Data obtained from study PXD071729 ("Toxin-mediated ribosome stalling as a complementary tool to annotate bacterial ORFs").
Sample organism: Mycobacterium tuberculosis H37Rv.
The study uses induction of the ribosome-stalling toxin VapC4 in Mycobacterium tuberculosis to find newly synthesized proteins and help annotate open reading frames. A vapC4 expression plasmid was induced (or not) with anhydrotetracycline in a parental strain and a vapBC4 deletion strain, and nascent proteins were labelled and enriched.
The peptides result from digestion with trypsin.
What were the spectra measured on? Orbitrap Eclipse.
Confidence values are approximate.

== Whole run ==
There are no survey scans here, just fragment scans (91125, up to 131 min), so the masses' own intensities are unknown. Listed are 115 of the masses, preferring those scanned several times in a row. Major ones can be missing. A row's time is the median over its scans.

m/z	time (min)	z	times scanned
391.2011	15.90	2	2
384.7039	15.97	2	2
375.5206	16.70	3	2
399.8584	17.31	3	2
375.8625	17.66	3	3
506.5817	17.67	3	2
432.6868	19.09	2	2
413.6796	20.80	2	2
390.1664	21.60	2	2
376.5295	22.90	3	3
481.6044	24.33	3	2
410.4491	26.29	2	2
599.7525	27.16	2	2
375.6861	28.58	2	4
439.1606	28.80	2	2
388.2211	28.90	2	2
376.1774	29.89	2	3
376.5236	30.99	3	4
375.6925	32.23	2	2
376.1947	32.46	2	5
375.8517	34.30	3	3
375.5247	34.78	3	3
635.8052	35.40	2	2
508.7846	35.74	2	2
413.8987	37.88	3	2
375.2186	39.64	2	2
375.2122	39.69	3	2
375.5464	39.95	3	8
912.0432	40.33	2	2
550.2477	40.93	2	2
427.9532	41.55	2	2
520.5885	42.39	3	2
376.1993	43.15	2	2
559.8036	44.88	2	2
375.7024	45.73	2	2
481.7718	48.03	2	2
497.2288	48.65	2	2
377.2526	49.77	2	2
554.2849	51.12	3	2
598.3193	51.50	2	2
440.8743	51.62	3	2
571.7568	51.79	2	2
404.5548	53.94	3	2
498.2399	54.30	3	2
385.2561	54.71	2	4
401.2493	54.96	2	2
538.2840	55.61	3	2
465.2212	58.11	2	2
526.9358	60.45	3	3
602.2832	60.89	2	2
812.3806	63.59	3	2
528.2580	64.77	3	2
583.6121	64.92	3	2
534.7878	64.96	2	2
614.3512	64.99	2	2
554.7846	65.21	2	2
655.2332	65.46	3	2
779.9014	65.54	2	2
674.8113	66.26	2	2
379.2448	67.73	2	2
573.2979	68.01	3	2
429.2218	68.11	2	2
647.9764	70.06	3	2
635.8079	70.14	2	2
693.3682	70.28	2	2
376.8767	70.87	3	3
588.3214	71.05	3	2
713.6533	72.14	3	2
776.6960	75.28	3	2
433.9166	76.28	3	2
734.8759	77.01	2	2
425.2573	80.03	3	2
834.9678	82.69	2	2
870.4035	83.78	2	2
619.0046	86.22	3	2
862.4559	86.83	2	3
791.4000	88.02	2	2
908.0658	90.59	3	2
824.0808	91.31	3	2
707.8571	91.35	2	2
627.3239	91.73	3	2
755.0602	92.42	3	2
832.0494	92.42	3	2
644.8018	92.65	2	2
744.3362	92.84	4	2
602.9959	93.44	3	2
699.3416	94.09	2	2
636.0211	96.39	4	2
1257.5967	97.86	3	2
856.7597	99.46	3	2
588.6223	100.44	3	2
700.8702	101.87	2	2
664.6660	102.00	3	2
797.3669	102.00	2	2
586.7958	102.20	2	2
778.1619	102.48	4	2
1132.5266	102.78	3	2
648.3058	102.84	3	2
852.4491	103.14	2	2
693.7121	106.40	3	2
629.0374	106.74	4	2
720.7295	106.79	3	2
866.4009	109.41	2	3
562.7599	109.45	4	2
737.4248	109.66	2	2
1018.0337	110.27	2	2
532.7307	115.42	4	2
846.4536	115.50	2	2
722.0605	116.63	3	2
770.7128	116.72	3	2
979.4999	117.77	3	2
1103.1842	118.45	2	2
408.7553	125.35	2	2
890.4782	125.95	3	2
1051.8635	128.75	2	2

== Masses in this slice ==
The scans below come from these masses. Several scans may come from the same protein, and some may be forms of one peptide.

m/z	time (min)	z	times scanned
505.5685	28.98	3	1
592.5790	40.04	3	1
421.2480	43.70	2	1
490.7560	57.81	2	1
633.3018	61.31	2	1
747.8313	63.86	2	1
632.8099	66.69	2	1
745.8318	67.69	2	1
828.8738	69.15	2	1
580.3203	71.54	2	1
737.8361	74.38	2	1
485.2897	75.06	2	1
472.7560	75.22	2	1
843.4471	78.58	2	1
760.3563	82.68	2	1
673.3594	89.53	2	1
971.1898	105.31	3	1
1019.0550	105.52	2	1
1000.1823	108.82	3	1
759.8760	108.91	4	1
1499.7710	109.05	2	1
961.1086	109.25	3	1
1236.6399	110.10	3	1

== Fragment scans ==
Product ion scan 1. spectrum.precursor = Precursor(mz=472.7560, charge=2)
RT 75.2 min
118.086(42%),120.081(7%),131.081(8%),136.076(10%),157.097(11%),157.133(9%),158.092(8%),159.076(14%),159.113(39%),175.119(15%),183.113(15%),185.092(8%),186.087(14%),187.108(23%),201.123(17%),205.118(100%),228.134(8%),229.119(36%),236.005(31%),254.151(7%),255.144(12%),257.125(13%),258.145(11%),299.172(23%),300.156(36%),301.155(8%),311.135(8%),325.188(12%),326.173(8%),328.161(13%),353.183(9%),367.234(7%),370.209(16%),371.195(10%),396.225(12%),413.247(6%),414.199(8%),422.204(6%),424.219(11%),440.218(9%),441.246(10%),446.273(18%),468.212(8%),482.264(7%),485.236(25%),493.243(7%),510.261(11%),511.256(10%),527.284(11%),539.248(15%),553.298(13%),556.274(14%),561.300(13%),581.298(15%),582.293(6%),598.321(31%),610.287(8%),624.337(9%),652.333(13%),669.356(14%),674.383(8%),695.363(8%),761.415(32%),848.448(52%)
Marked peaks: 205.118 -> y2; 118.086 -> y1; 229.119 -> b2; 300.156 -> b3; 598.321 -> b6; 187.108 -> y2-H2O; 299.172 -> internal ALN; 201.123 -> a2; 370.209 -> internal ALNA; 581.298 -> b6-NH3; 669.356 -> b7; 652.333 -> b7-NH3; 328.161 -> internal NAAA; 257.125 -> internal NAA; 527.284 -> b5; 258.145 -> y3-H2O; 510.261 -> b5-NH3; 414.199 -> internal DALN
Putative IDs:
1. LDALNAAASV, probability 0.99
From: Uncharacterized protein (Rv1894c, O07738)

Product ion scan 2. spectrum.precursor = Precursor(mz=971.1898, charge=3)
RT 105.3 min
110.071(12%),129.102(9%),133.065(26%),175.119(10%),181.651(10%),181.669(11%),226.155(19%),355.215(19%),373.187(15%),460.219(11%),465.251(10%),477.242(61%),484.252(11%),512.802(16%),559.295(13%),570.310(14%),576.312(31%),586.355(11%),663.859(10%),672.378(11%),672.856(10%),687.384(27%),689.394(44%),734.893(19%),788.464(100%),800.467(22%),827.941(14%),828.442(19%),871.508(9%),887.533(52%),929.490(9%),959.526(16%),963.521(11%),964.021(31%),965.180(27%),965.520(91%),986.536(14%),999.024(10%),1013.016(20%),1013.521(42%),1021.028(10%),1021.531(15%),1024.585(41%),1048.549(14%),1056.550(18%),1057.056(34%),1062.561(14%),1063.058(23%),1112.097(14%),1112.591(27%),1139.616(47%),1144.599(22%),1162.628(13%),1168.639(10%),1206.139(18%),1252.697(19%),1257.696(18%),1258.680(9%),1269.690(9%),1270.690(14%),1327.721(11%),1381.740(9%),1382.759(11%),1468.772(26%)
Marked peaks: 788.464 -> y8; 965.520 -> parent-NH3 3+; 477.242 -> y5; 887.533 -> y9; 1139.616 -> y11; 689.394 -> y7; 1013.521 -> b19 2+ iso1; 1024.585 -> y10; 1057.056 -> y21 2+ iso1; 576.312 -> y6; 965.180 -> parent-H2O 3+; 687.384 -> b6; 1112.591 -> b21 2+ iso1; 1468.772 -> y14; 1063.058 -> b20 2+ iso1; 1144.599 -> b11; 800.467 -> b7; 1013.016 -> b19 2+; 734.893 -> y14 2+; 1252.697 -> y12; 828.442 -> y16 2+ iso1; 355.215 -> b3-H2O; 226.155 -> b2; 1257.696 -> b12; 1206.139 -> y24 2+; 1056.550 -> y21 2+; 512.802 -> y10 2+; 373.187 -> internal PFQ; 1021.531 -> y20 2+ iso1; 827.941 -> y16 2+; 1112.097 -> b21 2+; 570.310 -> y11 2+; 986.536 -> b9; 1062.561 -> b20 2+; 1162.628 -> y23 2+; 110.071 -> imm(H); 963.521 -> y19 2+; 460.219 -> y5-NH3; 672.378 -> y7-NH3; 484.252 -> b4-NH3; 1021.028 -> y20 2+; 663.859 -> b13-H2O 2+; 1168.639 -> b22 2+; 672.856 -> b13 2+; 175.119 -> y1; 871.508 -> b8; 1381.740 -> y13
Putative IDs:
1. KPFQSVIADTGISVSEIDHVVLVGGSTR, probability 0.99
From: Chaperone protein DnaK (dnaK, P9WMJ9)

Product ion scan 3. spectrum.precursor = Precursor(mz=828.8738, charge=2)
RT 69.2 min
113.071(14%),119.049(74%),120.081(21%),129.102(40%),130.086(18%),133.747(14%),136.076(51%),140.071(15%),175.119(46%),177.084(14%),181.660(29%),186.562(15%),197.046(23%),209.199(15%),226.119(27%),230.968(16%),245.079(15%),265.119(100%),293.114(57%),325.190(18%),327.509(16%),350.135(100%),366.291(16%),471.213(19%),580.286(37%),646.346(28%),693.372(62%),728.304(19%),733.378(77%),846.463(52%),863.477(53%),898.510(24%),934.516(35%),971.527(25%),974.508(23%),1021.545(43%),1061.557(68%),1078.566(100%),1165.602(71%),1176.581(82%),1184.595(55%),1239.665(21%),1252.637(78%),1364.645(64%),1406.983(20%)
Marked peaks: 265.119 -> a2; 350.135 -> b3; 1176.581 -> y11; 733.378 -> y7; 1061.557 -> y10; 1364.645 -> y13; 293.114 -> b2; 846.463 -> y8; 136.076 -> imm(Y); 129.102 -> y1-H2O; 580.286 -> y11-NH3 2+; 646.346 -> y6; 974.508 -> y9; 130.086 -> y1-NH3; 245.079 -> internal DE
Putative IDs:
1. YEGMDSQLSADELAK, probability 0.99
From: Uncharacterized protein (Rv1894c, O07738)

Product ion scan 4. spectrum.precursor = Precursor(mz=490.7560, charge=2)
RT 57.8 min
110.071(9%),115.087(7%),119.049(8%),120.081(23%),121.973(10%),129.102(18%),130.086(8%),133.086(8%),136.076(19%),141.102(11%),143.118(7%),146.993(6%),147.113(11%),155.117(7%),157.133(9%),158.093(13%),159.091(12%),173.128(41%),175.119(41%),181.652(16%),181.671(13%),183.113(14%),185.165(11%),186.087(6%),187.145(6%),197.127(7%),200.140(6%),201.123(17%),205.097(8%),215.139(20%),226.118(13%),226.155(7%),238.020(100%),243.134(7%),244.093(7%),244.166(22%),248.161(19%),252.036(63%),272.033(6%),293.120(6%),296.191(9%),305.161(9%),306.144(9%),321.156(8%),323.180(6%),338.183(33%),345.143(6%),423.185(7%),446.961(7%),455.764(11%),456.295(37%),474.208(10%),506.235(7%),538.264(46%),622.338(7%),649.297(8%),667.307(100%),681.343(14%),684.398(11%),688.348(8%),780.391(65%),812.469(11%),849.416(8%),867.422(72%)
Marked peaks: 667.307 -> y5; 867.422 -> y7; 780.391 -> y6; 538.264 -> y4; 173.128 -> a2; 175.119 -> y1; 338.183 -> y2; 215.139 -> internal IE-CO; 136.076 -> imm(Y); 201.123 -> b2; 183.113 -> b2-H2O; 158.093 -> y1-NH3; 849.416 -> y7-H2O; 649.297 -> y5-H2O; 321.156 -> y2-NH3; 243.134 -> internal IE
Putative IDs:
1. LSIEAEYR, probability 0.99
From: Dihydroorotate dehydrogenase (A4S10_02252, A0A066RYF5)

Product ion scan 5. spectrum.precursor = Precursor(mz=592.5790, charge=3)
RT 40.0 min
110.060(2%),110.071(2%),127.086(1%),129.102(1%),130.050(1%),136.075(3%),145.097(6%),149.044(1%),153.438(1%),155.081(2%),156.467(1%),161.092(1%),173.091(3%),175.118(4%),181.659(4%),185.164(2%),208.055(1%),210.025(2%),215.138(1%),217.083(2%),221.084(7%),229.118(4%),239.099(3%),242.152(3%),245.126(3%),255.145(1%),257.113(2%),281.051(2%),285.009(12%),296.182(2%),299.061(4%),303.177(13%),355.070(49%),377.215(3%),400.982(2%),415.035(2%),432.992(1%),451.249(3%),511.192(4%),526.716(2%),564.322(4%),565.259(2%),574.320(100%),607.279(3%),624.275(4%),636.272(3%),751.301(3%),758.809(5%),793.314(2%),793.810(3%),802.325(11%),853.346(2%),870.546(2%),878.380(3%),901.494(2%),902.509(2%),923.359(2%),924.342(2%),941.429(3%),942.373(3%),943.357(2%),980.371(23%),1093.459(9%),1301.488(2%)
Marked peaks: 980.371 -> y8; 303.177 -> y2; 802.325 -> y14 2+; 1093.459 -> y9; 145.097 -> a2; 758.809 -> y13 2+; 175.118 -> y1; 793.810 -> y14-NH3 2+; 173.091 -> b2; 751.301 -> y5; 636.272 -> y4; 155.081 -> b2-H2O; 110.071 -> imm(H); 793.314 -> y14-H2O 2+; 923.359 -> y7
Putative IDs:
1. ATSGDNHLGGDDW[+31.9898]DQR, probability 0.90
From: Chaperone protein DnaK (dnaK, P9WMJ9)

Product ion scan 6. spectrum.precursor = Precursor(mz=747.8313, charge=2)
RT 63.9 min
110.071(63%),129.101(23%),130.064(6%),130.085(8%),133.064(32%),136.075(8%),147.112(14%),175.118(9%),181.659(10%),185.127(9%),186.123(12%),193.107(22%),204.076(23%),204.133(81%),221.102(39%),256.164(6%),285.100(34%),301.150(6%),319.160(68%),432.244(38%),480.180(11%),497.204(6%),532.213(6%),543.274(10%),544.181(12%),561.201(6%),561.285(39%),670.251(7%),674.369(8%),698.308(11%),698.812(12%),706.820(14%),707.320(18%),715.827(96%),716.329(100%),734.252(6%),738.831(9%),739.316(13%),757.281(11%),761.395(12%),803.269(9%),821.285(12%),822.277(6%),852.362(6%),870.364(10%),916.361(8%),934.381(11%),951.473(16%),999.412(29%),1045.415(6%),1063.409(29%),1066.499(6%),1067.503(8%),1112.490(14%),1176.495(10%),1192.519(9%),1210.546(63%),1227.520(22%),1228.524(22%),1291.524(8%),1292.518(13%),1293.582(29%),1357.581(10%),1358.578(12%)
Marked peaks: 716.329 -> parent-CH4SO 2+ iso1; 715.827 -> parent-CH4SO 2+; 204.133 -> y2; 319.160 -> y3; 1210.546 -> y11; 110.071 -> imm(H); 561.285 -> y5; 221.102 -> b2-CH4SO; 432.244 -> y4; 285.100 -> b2; 1063.409 -> b9; 999.412 -> b9-CH4SO; 1293.582 -> y12-CH4SO; 129.101 -> y1-H2O; 1228.524 -> b11-CH4SO iso1; 1227.520 -> b11-CH4SO; 951.473 -> y8; 1112.490 -> b10-CH4SO; 147.112 -> y1; 739.316 -> parent-NH3 2+; 761.395 -> y7; 544.181 -> b5; 186.123 -> y2-H2O; 1358.578 -> y12 iso1; 821.285 -> b7; 480.180 -> b5-CH4SO; 757.281 -> b7-CH4SO; 543.274 -> y5-H2O; 1357.581 -> y12; 870.364 -> b8-CH4SO; 1176.495 -> b10; 803.269 -> b7-H2O; 1291.524 -> b11; 674.369 -> y6; 1067.503 -> y9 iso1; 916.361 -> b8-H2O; 130.085 -> y1-NH3; 670.251 -> b6-CH4SO; 1066.499 -> y9; 301.150 -> y3-H2O; 734.252 -> b6; 532.213 -> b9 2+
Putative IDs:
1. HM[+15.9949]GSDW[+3.9949]SIEIDGK, probability 0.90
From: Chaperone protein DnaK (dnaK, P9WMJ9)

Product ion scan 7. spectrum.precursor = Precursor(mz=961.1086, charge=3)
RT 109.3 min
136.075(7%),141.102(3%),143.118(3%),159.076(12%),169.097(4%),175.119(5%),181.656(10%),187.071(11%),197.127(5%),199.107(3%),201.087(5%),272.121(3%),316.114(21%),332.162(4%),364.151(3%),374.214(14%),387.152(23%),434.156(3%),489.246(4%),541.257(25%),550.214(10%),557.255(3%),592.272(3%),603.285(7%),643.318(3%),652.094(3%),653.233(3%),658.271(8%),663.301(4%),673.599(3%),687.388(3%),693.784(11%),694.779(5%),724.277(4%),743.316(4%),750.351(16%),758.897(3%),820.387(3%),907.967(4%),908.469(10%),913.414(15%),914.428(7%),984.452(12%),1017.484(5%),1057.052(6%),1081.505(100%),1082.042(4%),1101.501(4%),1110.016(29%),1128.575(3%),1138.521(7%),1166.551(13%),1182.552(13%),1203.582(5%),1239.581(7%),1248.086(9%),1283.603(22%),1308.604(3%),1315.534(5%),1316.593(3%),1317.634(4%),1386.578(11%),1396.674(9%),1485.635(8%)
Marked peaks: 1081.505 -> y9; 1110.016 -> y20 2+; 541.257 -> y9 2+; 387.152 -> b4; 1283.603 -> y11; 316.114 -> b3; 750.351 -> y6; 913.414 -> y7; 374.214 -> y3; 1166.551 -> y21 2+; 1182.552 -> y10; 984.452 -> y8; 159.076 -> a2; 1386.578 -> b13; 187.071 -> b2; 550.214 -> b5; 1248.086 -> y22 2+; 1396.674 -> y12; 1485.635 -> b14; 603.285 -> y5; 136.075 -> imm(Y); 1239.581 -> y22-NH3 2+; 201.087 -> internal AE; 175.119 -> y1; 1315.534 -> b12; 169.097 -> internal PA; 489.246 -> y4; 663.301 -> b6; 1101.501 -> y20-NH3 2+; 332.162 -> internal PAY; 141.102 -> internal PA-CO; 364.151 -> internal EAY; 199.107 -> internal TP
Putative IDs:
1. DAEAYLGEDITDAVITTPAYFNDAQR with a sodium ion in place of a proton (+21.982 Da); the site is not settled, probability 0.90
From: Chaperone protein DnaK (dnaK, P9WMJ9)

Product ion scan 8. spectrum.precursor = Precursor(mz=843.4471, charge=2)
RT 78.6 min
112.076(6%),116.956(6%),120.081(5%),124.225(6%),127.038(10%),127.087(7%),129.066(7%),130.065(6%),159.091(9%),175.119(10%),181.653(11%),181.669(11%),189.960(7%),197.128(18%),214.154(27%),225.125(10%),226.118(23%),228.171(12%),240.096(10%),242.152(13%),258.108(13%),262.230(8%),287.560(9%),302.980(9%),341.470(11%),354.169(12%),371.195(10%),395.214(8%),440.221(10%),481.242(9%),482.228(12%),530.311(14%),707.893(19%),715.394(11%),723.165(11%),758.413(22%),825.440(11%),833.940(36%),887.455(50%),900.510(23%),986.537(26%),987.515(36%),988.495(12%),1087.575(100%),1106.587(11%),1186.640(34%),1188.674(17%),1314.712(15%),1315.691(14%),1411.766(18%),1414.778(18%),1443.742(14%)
Marked peaks: 1087.575 -> y10; 887.455 -> y8; 833.940 -> parent-H2O 2+; 1186.640 -> y11; 214.154 -> a2; 986.537 -> y9; 758.413 -> y7; 1314.712 -> y12; 530.311 -> y5; 1443.742 -> y13; 258.108 -> internal EQ; 242.152 -> b2; 354.169 -> b3-NH3; 482.228 -> b4-NH3; 175.119 -> y1; 240.096 -> internal EQ-H2O; 371.195 -> b3; 225.125 -> b2-NH3; 481.242 -> b4-H2O
Putative IDs:
1. QIEQVTVEEVNAVAR at M+1, probability 0.99
From: Polyribonucleotide nucleotidyltransferase (gpsI, A0A655IDY8) (or a close relative)

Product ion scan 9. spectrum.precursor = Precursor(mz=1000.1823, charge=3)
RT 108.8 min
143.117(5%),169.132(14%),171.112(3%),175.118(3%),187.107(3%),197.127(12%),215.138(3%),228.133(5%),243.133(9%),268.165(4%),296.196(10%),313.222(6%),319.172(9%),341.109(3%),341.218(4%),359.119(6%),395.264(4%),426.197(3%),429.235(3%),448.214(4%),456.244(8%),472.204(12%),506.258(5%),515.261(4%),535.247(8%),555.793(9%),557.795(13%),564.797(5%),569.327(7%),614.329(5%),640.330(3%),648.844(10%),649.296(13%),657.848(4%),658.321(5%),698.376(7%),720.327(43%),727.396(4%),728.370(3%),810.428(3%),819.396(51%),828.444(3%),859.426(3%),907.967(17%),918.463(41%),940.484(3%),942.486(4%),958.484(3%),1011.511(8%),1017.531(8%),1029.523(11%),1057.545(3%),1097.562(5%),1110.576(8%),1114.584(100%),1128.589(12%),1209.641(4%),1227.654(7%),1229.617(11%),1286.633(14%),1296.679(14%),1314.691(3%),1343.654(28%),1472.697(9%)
Marked peaks: 1114.584 -> y11; 819.396 -> y8; 720.327 -> y7; 918.463 -> y9; 1343.654 -> y14; 1296.679 -> b14-H2O; 1286.633 -> y13; 169.132 -> internal PV-CO; 649.296 -> y6; 557.795 -> y11 2+; 197.127 -> internal PV; 1128.589 -> b12; 1029.523 -> b11; 1229.617 -> y12; 296.196 -> internal PVV; 243.133 -> internal LE; 319.172 -> y3; 1472.697 -> y15; 1110.576 -> b12-H2O; 1017.531 -> y10; 535.247 -> y5; 1011.511 -> b11-H2O; 456.244 -> b5; 569.327 -> b6; 1227.654 -> b13; 359.119 -> internal EGGD; 313.222 -> a4; 143.117 -> a2; 1097.562 -> y11-NH3; 228.133 -> b3; 727.396 -> b8; 942.486 -> b10; 341.218 -> b4; 1209.641 -> b13-H2O; 448.214 -> y4; 395.264 -> internal PVVV; 215.138 -> internal LE-CO; 429.235 -> internal SVLE; 810.428 -> b9-H2O; 187.107 -> internal SV; 828.444 -> b9; 171.112 -> b2; 1314.691 -> b14; 175.118 -> y1
Putative IDs:
1. AVGIDLGTTNSVVSVLEGGDPVVVANSEGSR, probability 0.99
From: Chaperone protein DnaK (dnaK, P9WMJ9)

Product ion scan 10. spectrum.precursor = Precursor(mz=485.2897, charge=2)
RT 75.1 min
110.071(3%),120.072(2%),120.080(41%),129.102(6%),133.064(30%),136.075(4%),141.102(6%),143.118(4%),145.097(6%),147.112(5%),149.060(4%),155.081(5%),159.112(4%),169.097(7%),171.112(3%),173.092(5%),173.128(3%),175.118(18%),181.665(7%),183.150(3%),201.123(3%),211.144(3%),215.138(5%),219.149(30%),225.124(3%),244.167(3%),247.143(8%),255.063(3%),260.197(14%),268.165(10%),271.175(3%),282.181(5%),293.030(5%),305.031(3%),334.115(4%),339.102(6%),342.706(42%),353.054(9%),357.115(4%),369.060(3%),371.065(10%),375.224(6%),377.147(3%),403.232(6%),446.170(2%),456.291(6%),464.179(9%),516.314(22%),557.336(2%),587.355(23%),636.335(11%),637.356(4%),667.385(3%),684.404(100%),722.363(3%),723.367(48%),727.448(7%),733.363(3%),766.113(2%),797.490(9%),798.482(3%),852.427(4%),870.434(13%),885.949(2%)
Marked peaks: 684.404 -> y6; 342.706 -> y6 2+; 587.355 -> y5; 516.314 -> y4; 175.118 -> y1; 268.165 -> b3-H2O; 797.490 -> y7; 145.097 -> a2; 403.232 -> y3; 173.092 -> b2; 155.081 -> b2-H2O; 282.181 -> internal LPA; 667.385 -> y6-NH3
Putative IDs:
1. ATLPALIDR, probability 0.99
From: Probable oxidoreductase (Rv2129c, O33263)
Likely interfering peptide: VFSGGFDLK, charge 2, m/z 485.26; its peaks: 147.112 -> y1; 247.143 -> b2; 260.197 -> y2; 375.224 -> y3; 636.335 -> y6; 723.367 -> y7; 870.434 -> y8

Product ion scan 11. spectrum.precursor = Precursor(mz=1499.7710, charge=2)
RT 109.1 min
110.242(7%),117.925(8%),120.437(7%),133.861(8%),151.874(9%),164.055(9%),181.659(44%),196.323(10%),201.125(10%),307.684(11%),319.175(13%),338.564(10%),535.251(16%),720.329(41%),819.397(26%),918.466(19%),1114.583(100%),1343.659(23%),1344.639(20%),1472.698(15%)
Same neutral mass as scan 9, at another charge and at about the same time. The peaks in common include scan 9's y3, y5, y7, y8, y9, y11, y14 and y15.
Marked peaks: 1114.583 -> y11; 720.329 -> y7; 819.397 -> y8; 1343.659 -> y14; 918.466 -> y9; 535.251 -> y5; 1472.698 -> y15; 319.175 -> y3
Putative IDs:
1. AVGIDLGTTNSVVSVLEGGDPVVVANSEGSR, probability 0.90
From: Chaperone protein DnaK (dnaK, P9WMJ9)

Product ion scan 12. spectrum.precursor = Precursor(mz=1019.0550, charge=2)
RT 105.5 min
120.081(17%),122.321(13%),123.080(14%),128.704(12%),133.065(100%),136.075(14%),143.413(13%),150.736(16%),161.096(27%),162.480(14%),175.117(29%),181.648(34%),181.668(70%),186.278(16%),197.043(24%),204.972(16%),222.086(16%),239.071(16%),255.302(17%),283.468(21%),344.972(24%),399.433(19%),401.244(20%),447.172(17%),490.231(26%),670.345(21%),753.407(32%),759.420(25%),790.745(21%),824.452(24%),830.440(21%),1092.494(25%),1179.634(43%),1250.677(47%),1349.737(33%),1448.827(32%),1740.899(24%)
Marked peaks: 1250.677 -> y13; 1179.634 -> y12; 1349.737 -> y14; 753.407 -> y7; 1448.827 -> y15; 490.231 -> b5; 824.452 -> y8; 670.345 -> b7-H2O; 120.081 -> imm(F); 136.075 -> imm(Y)
Putative IDs:
1. FGGIDVVVANAGIASYGSVLK, probability 0.90
From: Probable oxidoreductase (Rv2129c, O33263)

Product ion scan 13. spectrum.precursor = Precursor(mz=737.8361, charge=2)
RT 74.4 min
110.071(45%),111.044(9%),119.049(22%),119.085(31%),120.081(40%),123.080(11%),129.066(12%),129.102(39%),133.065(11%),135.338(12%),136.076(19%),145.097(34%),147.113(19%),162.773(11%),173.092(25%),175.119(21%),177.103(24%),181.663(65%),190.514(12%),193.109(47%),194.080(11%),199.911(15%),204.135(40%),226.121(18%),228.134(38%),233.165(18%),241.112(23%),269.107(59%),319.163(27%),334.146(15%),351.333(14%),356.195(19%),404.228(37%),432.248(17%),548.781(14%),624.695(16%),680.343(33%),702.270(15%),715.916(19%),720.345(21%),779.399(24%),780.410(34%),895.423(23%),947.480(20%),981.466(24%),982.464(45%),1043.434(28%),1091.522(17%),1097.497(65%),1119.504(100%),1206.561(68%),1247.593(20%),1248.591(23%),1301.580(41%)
Relative to scan 6, this peptide measures about 19.99 Da lighter. Shared peaks include that scan's y1, y2, y3 and y4. Moved by the same mass: that scan's b9 to 1043.434.
Marked peaks: 1206.561 -> y11; 269.107 -> b2; 110.071 -> imm(H); 204.135 -> y2; 129.102 -> y1-H2O; 1043.434 -> b9; 319.163 -> y3; 241.112 -> a2; 947.480 -> y8; 147.113 -> y1; 432.248 -> y4
Putative IDs:
1. HMGSDWSIEIDGK, probability 0.99
From: Chaperone protein DnaK (dnaK, P9WMJ9)

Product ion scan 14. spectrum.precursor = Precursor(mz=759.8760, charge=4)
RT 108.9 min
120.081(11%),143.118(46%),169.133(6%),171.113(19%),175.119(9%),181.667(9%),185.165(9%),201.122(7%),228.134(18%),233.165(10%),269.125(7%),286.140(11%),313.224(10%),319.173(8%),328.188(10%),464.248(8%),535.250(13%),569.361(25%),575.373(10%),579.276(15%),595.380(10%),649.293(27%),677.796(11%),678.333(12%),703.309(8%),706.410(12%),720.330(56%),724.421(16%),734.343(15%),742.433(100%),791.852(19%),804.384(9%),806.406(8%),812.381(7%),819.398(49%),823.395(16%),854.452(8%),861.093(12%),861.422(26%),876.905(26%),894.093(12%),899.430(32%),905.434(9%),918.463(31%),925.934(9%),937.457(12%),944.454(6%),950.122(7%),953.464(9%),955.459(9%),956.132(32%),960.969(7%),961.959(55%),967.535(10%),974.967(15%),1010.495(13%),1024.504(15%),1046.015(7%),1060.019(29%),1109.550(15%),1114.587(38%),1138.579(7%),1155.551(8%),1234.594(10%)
Marked peaks: 720.330 -> y7; 819.398 -> y8; 143.118 -> a2; 1114.587 -> y11; 918.463 -> y9; 649.293 -> y6; 171.113 -> b2; 228.134 -> b3; 535.250 -> y5; 286.140 -> internal GID; 1234.594 -> y25 2+; 175.119 -> y1; 905.434 -> y18 2+; 703.309 -> y7-NH3; 319.173 -> y3; 1155.551 -> y23 2+; 812.381 -> y16 2+
Putative IDs:
1. AVGIDLGTTNSVVSVLEGGDPVVVANSEGSR with a calcium ion in place of two protons (+37.947 Da); the site is not settled, probability 0.40
From: Chaperone protein DnaK (dnaK, P9WMJ9), if the peptide is right

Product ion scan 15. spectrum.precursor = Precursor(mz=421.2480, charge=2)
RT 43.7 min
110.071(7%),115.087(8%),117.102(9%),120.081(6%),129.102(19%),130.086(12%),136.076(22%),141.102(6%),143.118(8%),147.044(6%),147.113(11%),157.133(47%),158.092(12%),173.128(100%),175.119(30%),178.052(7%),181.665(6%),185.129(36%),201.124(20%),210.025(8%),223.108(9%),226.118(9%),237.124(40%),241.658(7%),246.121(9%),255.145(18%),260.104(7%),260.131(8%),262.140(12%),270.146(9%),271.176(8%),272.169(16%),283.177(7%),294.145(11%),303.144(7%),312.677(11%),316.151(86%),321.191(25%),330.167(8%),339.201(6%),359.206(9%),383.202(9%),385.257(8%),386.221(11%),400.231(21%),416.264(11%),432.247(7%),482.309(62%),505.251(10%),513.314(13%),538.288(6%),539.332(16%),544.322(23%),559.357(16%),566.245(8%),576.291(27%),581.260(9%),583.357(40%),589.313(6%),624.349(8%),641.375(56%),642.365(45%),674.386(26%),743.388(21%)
Marked peaks: 173.128 -> a2; 641.375 -> y5; 175.119 -> y1; 321.191 -> y5 2+; 544.322 -> y4; 201.124 -> b2; 158.092 -> y1-NH3; 312.677 -> y5-NH3 2+; 416.264 -> y3; 271.176 -> y2-NH3; 624.349 -> y5-NH3; 339.201 -> internal LPQ
Putative IDs:
1. SLPQQLR, probability 0.95
From: Polyribonucleotide nucleotidyltransferase (gpsI, A0A655IDY8) (or a close relative)
Likely interfering peptide: VC[+57.0215]TPLPR, charge 2, m/z 421.73; its peaks: 385.257 -> y3; 482.309 -> y4; 583.357 -> y5; 743.388 -> y6

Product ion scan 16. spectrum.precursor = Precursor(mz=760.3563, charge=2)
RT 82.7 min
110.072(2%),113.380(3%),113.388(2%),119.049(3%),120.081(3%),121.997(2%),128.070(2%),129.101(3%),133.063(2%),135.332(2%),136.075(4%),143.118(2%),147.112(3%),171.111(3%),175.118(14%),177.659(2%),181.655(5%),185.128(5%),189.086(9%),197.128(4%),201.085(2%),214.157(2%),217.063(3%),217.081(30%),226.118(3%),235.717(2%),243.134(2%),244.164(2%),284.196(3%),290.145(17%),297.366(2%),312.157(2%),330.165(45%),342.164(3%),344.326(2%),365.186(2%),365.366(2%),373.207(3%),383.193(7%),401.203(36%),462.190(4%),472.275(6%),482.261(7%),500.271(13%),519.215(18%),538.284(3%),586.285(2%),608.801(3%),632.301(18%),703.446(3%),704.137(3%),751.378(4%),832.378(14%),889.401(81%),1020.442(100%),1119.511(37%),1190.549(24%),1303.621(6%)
Marked peaks: 1020.442 -> y10; 889.401 -> y9; 330.165 -> b3; 1119.511 -> y11; 401.203 -> b4; 217.081 -> b2; 1190.549 -> y12; 519.215 -> y5; 632.301 -> y6; 290.145 -> y2; 175.118 -> y1; 832.378 -> y8; 500.271 -> b5; 189.086 -> a2; 482.261 -> b5-H2O; 383.193 -> b4-H2O; 472.275 -> a5; 1303.621 -> y13; 185.128 -> internal LA; 462.190 -> y4; 284.196 -> internal LAV; 373.207 -> a4; 171.111 -> internal AV; 143.118 -> internal AV-CO; 243.134 -> internal EL; 312.157 -> b3-H2O; 201.085 -> internal AE
Putative IDs:
1. SELAVMGAELGGDDR, probability 0.99
From: Probable oxidoreductase (Rv2129c, O33263)

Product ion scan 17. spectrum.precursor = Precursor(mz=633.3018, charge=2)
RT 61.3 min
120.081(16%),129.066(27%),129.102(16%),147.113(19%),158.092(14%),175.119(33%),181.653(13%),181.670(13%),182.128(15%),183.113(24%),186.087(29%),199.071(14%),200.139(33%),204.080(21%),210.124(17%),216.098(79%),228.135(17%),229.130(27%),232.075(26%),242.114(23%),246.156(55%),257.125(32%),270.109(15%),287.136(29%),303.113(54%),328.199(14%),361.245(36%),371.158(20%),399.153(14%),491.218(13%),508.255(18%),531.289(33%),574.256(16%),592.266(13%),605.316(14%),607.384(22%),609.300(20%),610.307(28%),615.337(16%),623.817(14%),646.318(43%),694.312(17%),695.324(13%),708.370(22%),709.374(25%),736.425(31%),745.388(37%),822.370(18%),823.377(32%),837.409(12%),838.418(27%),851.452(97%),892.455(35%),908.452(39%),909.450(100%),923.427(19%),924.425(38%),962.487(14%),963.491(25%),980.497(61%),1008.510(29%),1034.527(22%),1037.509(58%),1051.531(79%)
Marked peaks: 303.113 -> b3; 646.318 -> y6; 745.388 -> y7; 892.455 -> y8; 531.289 -> y5; 175.119 -> y1; 232.075 -> b2; 963.491 -> y9; 1034.527 -> y10; 204.080 -> a2; 120.081 -> imm(F); 158.092 -> y1-NH3
Putative IDs:
1. C[+57.0215]AAAFVN[+0.9840]GIEGR, probability 0.99
From: Probable oxidoreductase (Rv2129c, O33263)

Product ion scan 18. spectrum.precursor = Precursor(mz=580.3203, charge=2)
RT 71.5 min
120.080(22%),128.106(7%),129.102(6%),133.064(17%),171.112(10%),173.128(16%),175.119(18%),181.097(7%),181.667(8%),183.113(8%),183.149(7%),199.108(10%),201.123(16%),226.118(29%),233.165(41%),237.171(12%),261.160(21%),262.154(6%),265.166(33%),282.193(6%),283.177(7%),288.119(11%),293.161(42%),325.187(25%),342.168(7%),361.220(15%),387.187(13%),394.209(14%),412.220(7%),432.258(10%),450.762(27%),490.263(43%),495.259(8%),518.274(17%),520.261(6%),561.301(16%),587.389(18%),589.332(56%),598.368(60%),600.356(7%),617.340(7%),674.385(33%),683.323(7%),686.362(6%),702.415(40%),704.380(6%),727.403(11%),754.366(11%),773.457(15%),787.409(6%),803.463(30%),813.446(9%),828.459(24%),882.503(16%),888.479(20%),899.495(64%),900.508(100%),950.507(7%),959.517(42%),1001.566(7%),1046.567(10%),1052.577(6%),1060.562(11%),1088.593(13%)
Marked peaks: 959.517 -> y9; 674.385 -> y6; 888.479 -> y8; 175.119 -> y1; 561.301 -> y5; 173.128 -> a2; 201.123 -> b2; 773.457 -> y7; 387.187 -> b4; 1060.562 -> y10; 432.258 -> y4; 183.113 -> b2-H2O
Putative IDs:
1. VTADVLESVAR, probability 0.99
From: Polyribonucleotide nucleotidyltransferase (gpsI, A0A655IDY8) (or a close relative)

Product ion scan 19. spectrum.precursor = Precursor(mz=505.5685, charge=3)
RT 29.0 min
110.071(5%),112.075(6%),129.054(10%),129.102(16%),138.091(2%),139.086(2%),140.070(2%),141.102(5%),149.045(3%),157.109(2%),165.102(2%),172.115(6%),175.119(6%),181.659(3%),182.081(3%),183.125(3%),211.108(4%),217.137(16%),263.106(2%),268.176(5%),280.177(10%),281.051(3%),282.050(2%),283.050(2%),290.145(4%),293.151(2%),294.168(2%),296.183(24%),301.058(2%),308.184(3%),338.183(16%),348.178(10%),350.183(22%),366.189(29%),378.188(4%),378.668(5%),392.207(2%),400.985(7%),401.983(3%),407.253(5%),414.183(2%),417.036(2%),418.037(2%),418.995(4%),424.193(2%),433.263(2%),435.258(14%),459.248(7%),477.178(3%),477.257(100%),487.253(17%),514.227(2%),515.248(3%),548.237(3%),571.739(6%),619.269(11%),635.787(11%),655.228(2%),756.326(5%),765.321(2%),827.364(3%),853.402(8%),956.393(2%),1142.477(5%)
Marked peaks: 217.137 -> a2; 635.787 -> y11 2+; 619.269 -> y5; 175.119 -> y1; 571.739 -> y10 2+; 756.326 -> y6; 110.071 -> imm(H); 378.668 -> y6 2+; 1142.477 -> y10; 290.145 -> y2; 827.364 -> y7; 548.237 -> y4; 514.227 -> y9 2+; 956.393 -> y8; 414.183 -> y7 2+; 157.109 -> y1-H2O; 424.193 -> y11 3+
Putative IDs:
1. MIKDAEAHAEEDR, probability 0.99
From: Chaperone protein DnaK (dnaK, P9WMJ9)

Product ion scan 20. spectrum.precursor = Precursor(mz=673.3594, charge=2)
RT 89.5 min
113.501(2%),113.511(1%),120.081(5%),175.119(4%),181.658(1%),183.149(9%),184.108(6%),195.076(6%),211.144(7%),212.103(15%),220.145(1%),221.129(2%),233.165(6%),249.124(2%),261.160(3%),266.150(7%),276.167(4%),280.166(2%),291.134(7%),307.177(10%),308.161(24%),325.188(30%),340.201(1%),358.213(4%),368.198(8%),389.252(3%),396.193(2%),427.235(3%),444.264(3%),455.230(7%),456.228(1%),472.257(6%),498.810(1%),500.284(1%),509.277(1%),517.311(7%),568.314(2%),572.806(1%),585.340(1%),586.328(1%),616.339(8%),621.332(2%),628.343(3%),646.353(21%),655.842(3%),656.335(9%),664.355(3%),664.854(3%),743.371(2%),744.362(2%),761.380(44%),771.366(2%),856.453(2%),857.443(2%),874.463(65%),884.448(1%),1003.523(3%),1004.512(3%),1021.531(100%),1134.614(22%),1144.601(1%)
Marked peaks: 1021.531 -> y8; 874.463 -> y7; 761.380 -> y6; 325.188 -> b3; 308.161 -> b3-NH3; 1134.614 -> y9; 646.353 -> y5; 212.103 -> b2; 307.177 -> b3-H2O; 183.149 -> internal PL-CO; 616.339 -> y10 2+; 517.311 -> y4; 211.144 -> internal PL; 455.230 -> b4-NH3; 472.257 -> b4; 195.076 -> b2-NH3; 233.165 -> internal LF-CO; 184.108 -> a2; 120.081 -> imm(F); 358.213 -> internal PLF; 175.119 -> y1; 276.167 -> y2; 261.160 -> internal LF; 389.252 -> y3; 664.854 -> parent-H2O 2+ iso1; 444.264 -> a4; 628.343 -> y5-H2O; 664.355 -> parent-H2O 2+; 1003.523 -> y8-H2O; 1004.512 -> y8-NH3; 568.314 -> b5-NH3; 857.443 -> y7-NH3; 856.453 -> y7-H2O; 743.371 -> y6-H2O; 585.340 -> b5; 586.328 -> internal PLFLD; 500.284 -> y4-NH3
Putative IDs:
1. NPLFLDEQLTR, probability 0.99
From: Chaperone protein DnaK (dnaK, P9WMJ9)

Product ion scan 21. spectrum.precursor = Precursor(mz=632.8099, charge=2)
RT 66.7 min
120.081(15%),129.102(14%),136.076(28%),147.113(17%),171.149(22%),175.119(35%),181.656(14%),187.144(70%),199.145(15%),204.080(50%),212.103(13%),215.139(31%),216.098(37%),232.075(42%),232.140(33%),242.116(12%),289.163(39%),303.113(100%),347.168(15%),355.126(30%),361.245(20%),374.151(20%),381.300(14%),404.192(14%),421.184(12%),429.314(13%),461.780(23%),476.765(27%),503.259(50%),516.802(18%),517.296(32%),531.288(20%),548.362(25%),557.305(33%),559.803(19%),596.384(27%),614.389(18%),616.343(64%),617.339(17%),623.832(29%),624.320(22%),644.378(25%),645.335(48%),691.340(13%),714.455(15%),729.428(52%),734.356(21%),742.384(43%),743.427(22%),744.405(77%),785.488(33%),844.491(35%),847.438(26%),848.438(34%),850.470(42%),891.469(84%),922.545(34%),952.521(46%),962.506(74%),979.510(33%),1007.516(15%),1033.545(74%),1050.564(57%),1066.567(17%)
Relative to scan 17, the neutral mass is about 0.98 Da lighter. The peaks in common include scan 17's b2, b3, y1 and y5. Shifted by that mass: that scan's y6 to 645.335, y7 to 744.405, y8 to 891.469, y9 to 962.506, y10 to 1033.545.
Marked peaks: 303.113 -> b3; 891.469 -> y8; 744.405 -> y7; 1033.545 -> y10; 962.506 -> y9; 204.080 -> a2; 645.335 -> y6; 232.075 -> b2; 175.119 -> y1; 232.140 -> y2; 374.151 -> b4; 531.288 -> y5; 120.081 -> imm(F)
Putative IDs:
1. C[+57.0215]AAAFVNGIEGR, probability 0.99
From: Probable oxidoreductase (Rv2129c, O33263)
Likely interfering peptide: VVNPLGQPIDGR, charge 2, m/z 632.85; its peaks: 199.145 -> b2; 347.168 -> y3; 557.305 -> y5; 742.384 -> y7; 952.521 -> y9; 1066.567 -> y10

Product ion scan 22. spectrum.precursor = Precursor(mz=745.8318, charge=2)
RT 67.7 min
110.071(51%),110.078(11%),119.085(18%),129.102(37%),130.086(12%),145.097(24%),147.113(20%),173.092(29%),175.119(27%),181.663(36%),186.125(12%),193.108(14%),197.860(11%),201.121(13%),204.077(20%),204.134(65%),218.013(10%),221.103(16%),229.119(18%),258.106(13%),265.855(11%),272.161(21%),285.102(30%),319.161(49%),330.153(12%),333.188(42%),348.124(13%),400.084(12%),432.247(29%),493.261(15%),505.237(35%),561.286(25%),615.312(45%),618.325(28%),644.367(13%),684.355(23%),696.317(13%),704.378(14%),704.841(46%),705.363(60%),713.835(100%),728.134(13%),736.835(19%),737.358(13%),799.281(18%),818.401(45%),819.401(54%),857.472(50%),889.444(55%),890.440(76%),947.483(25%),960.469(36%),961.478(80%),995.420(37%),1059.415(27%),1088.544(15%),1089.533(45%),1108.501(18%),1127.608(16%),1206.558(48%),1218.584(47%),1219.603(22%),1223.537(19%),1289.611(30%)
Against scan 6, the neutral mass is about 4.00 Da lighter. Shared peaks include that scan's b2, y1, y2, y3, y4 and y5. Moved by the same mass: that scan's b9 to 1059.415, y8 to 947.483, y11 to 1206.558.
Marked peaks: 713.835 -> parent-CH4SO 2+; 204.134 -> y2; 110.071 -> imm(H); 319.161 -> y3; 1206.558 -> y11; 129.102 -> y1-H2O; 995.420 -> b9-CH4SO; 285.102 -> b2; 432.247 -> y4; 1059.415 -> b9; 561.286 -> y5; 947.483 -> y8; 147.113 -> y1; 736.835 -> parent-H2O 2+; 1223.537 -> b11-CH4SO; 799.281 -> b7-H2O; 1108.501 -> b10-CH4SO; 221.103 -> b2-CH4SO; 130.086 -> y1-NH3; 186.125 -> y2-H2O
Putative IDs:
1. HM[+15.9949]GSDWSIEIDGK, probability 0.99
From: Chaperone protein DnaK (dnaK, P9WMJ9)
Likely interfering peptide: TAVEQAAAELGDTGR, charge 2, m/z 744.87; its peaks: 173.092 -> b2; 175.119 -> y1; 272.161 -> b3; 333.188 -> y3; 505.237 -> y5; 818.401 -> y8; 960.469 -> y10

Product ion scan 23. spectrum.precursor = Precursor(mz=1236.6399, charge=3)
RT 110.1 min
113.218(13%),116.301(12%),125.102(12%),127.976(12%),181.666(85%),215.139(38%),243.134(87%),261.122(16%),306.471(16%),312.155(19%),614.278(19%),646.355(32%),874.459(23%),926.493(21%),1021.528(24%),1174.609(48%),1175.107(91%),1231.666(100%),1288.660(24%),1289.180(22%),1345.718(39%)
Relative to scan 20, the neutral mass is about 2362.19 Da heavier. The peaks in common include that scan's y5, y7 and y8.
Marked peaks: 1231.666 -> y10; 1175.107 -> y20 2+ iso1; 243.134 -> b2; 1174.609 -> y20 2+; 1345.718 -> y11; 215.139 -> a2; 646.355 -> y5; 1021.528 -> y8; 874.459 -> y7; 261.122 -> internal PY
Putative IDs:
1. IELSSSQSTSINLPYITVDADKNPLFLDEQLTR, probability 0.60
From: Chaperone protein DnaK (dnaK, P9WMJ9), if the peptide is right

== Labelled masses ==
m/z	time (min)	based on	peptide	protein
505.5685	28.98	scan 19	MIKDAEAHAEEDR	dnaK
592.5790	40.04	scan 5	ATSGDNHLGGDDW[+31.9898]DQR	dnaK
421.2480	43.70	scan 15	SLPQQLR	gpsI (or a close relative)
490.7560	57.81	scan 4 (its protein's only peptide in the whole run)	LSIEAEYR	Dihydroorotate dehydrogenase (A0A066RYF5) (rests on one peptide)
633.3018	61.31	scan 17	C[+57.0215]AAAFVN[+0.9840]GIEGR	Probable oxidoreductase (O33263)
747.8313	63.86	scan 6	HM[+15.9949]GSDW[+3.9949]SIEIDGK	dnaK
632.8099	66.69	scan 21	C[+57.0215]AAAFVNGIEGR	Probable oxidoreductase (O33263)
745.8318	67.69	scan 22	HM[+15.9949]GSDWSIEIDGK	dnaK
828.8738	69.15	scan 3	YEGMDSQLSADELAK	Uncharacterized protein (O07738)
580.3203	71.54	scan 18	VTADVLESVAR	gpsI (or a close relative)
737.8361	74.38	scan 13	HMGSDWSIEIDGK	dnaK
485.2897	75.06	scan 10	ATLPALIDR	Probable oxidoreductase (O33263)
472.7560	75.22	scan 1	LDALNAAASV	Uncharacterized protein (O07738)
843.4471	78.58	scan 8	QIEQVTVEEVNAVAR at M+1	gpsI (or a close relative)
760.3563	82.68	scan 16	SELAVMGAELGGDDR	Probable oxidoreductase (O33263)
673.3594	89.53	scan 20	NPLFLDEQLTR	dnaK
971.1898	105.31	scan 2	KPFQSVIADTGISVSEIDHVVLVGGSTR	dnaK
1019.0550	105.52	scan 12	FGGIDVVVANAGIASYGSVLK	Probable oxidoreductase (O33263)
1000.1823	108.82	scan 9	AVGIDLGTTNSVVSVLEGGDPVVVANSEGSR	dnaK
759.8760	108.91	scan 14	AVGIDLGTTNSVVSVLEGGDPVVVANSEGSR plus a calcium ion in place of two protons (+37.947 Da), site not determined (only a guess)	dnaK, if the peptide is right
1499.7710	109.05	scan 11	AVGIDLGTTNSVVSVLEGGDPVVVANSEGSR	dnaK
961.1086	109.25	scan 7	DAEAYLGEDITDAVITTPAYFNDAQR and a sodium ion in place of a proton (+21.982 Da), position not fixed by the fragments	dnaK
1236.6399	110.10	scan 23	IELSSSQSTSINLPYITVDADKNPLFLDEQLTR (uncertain)	dnaK, if the peptide is right

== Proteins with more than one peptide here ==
- Scans 1 and 3: 2 peptides of Uncharacterized protein (Rv1894c, O07738). These scans cover residues 73-87 and 367-376 of its 376 residues.
- Scans 2, 5, 6, 7, 9, 11, 13, 19, 20 and 22: 7 peptides of Chaperone protein DnaK (dnaK, P9WMJ9). These scans cover residues 4-34, 72-84, 102-127, 192-207, 265-275, 291-318 and 489-501 of its 625 residues. Scans 14 and 23 may belong here too.
- Scans 8, 15 and 18: 3 peptides of Polyribonucleotide nucleotidyltransferase (gpsI, A0A655IDY8). These scans cover residues 1012-1022, 1074-1088 and 1108-1114 of its 1118 residues. Each could also come from a close relative.
- Scans 10, 12, 16, 17 and 21: 4 peptides of Probable oxidoreductase (Rv2129c, O33263). These scans cover residues 41-55, 80-100, 123-131 and 221-232 of its 293 residues.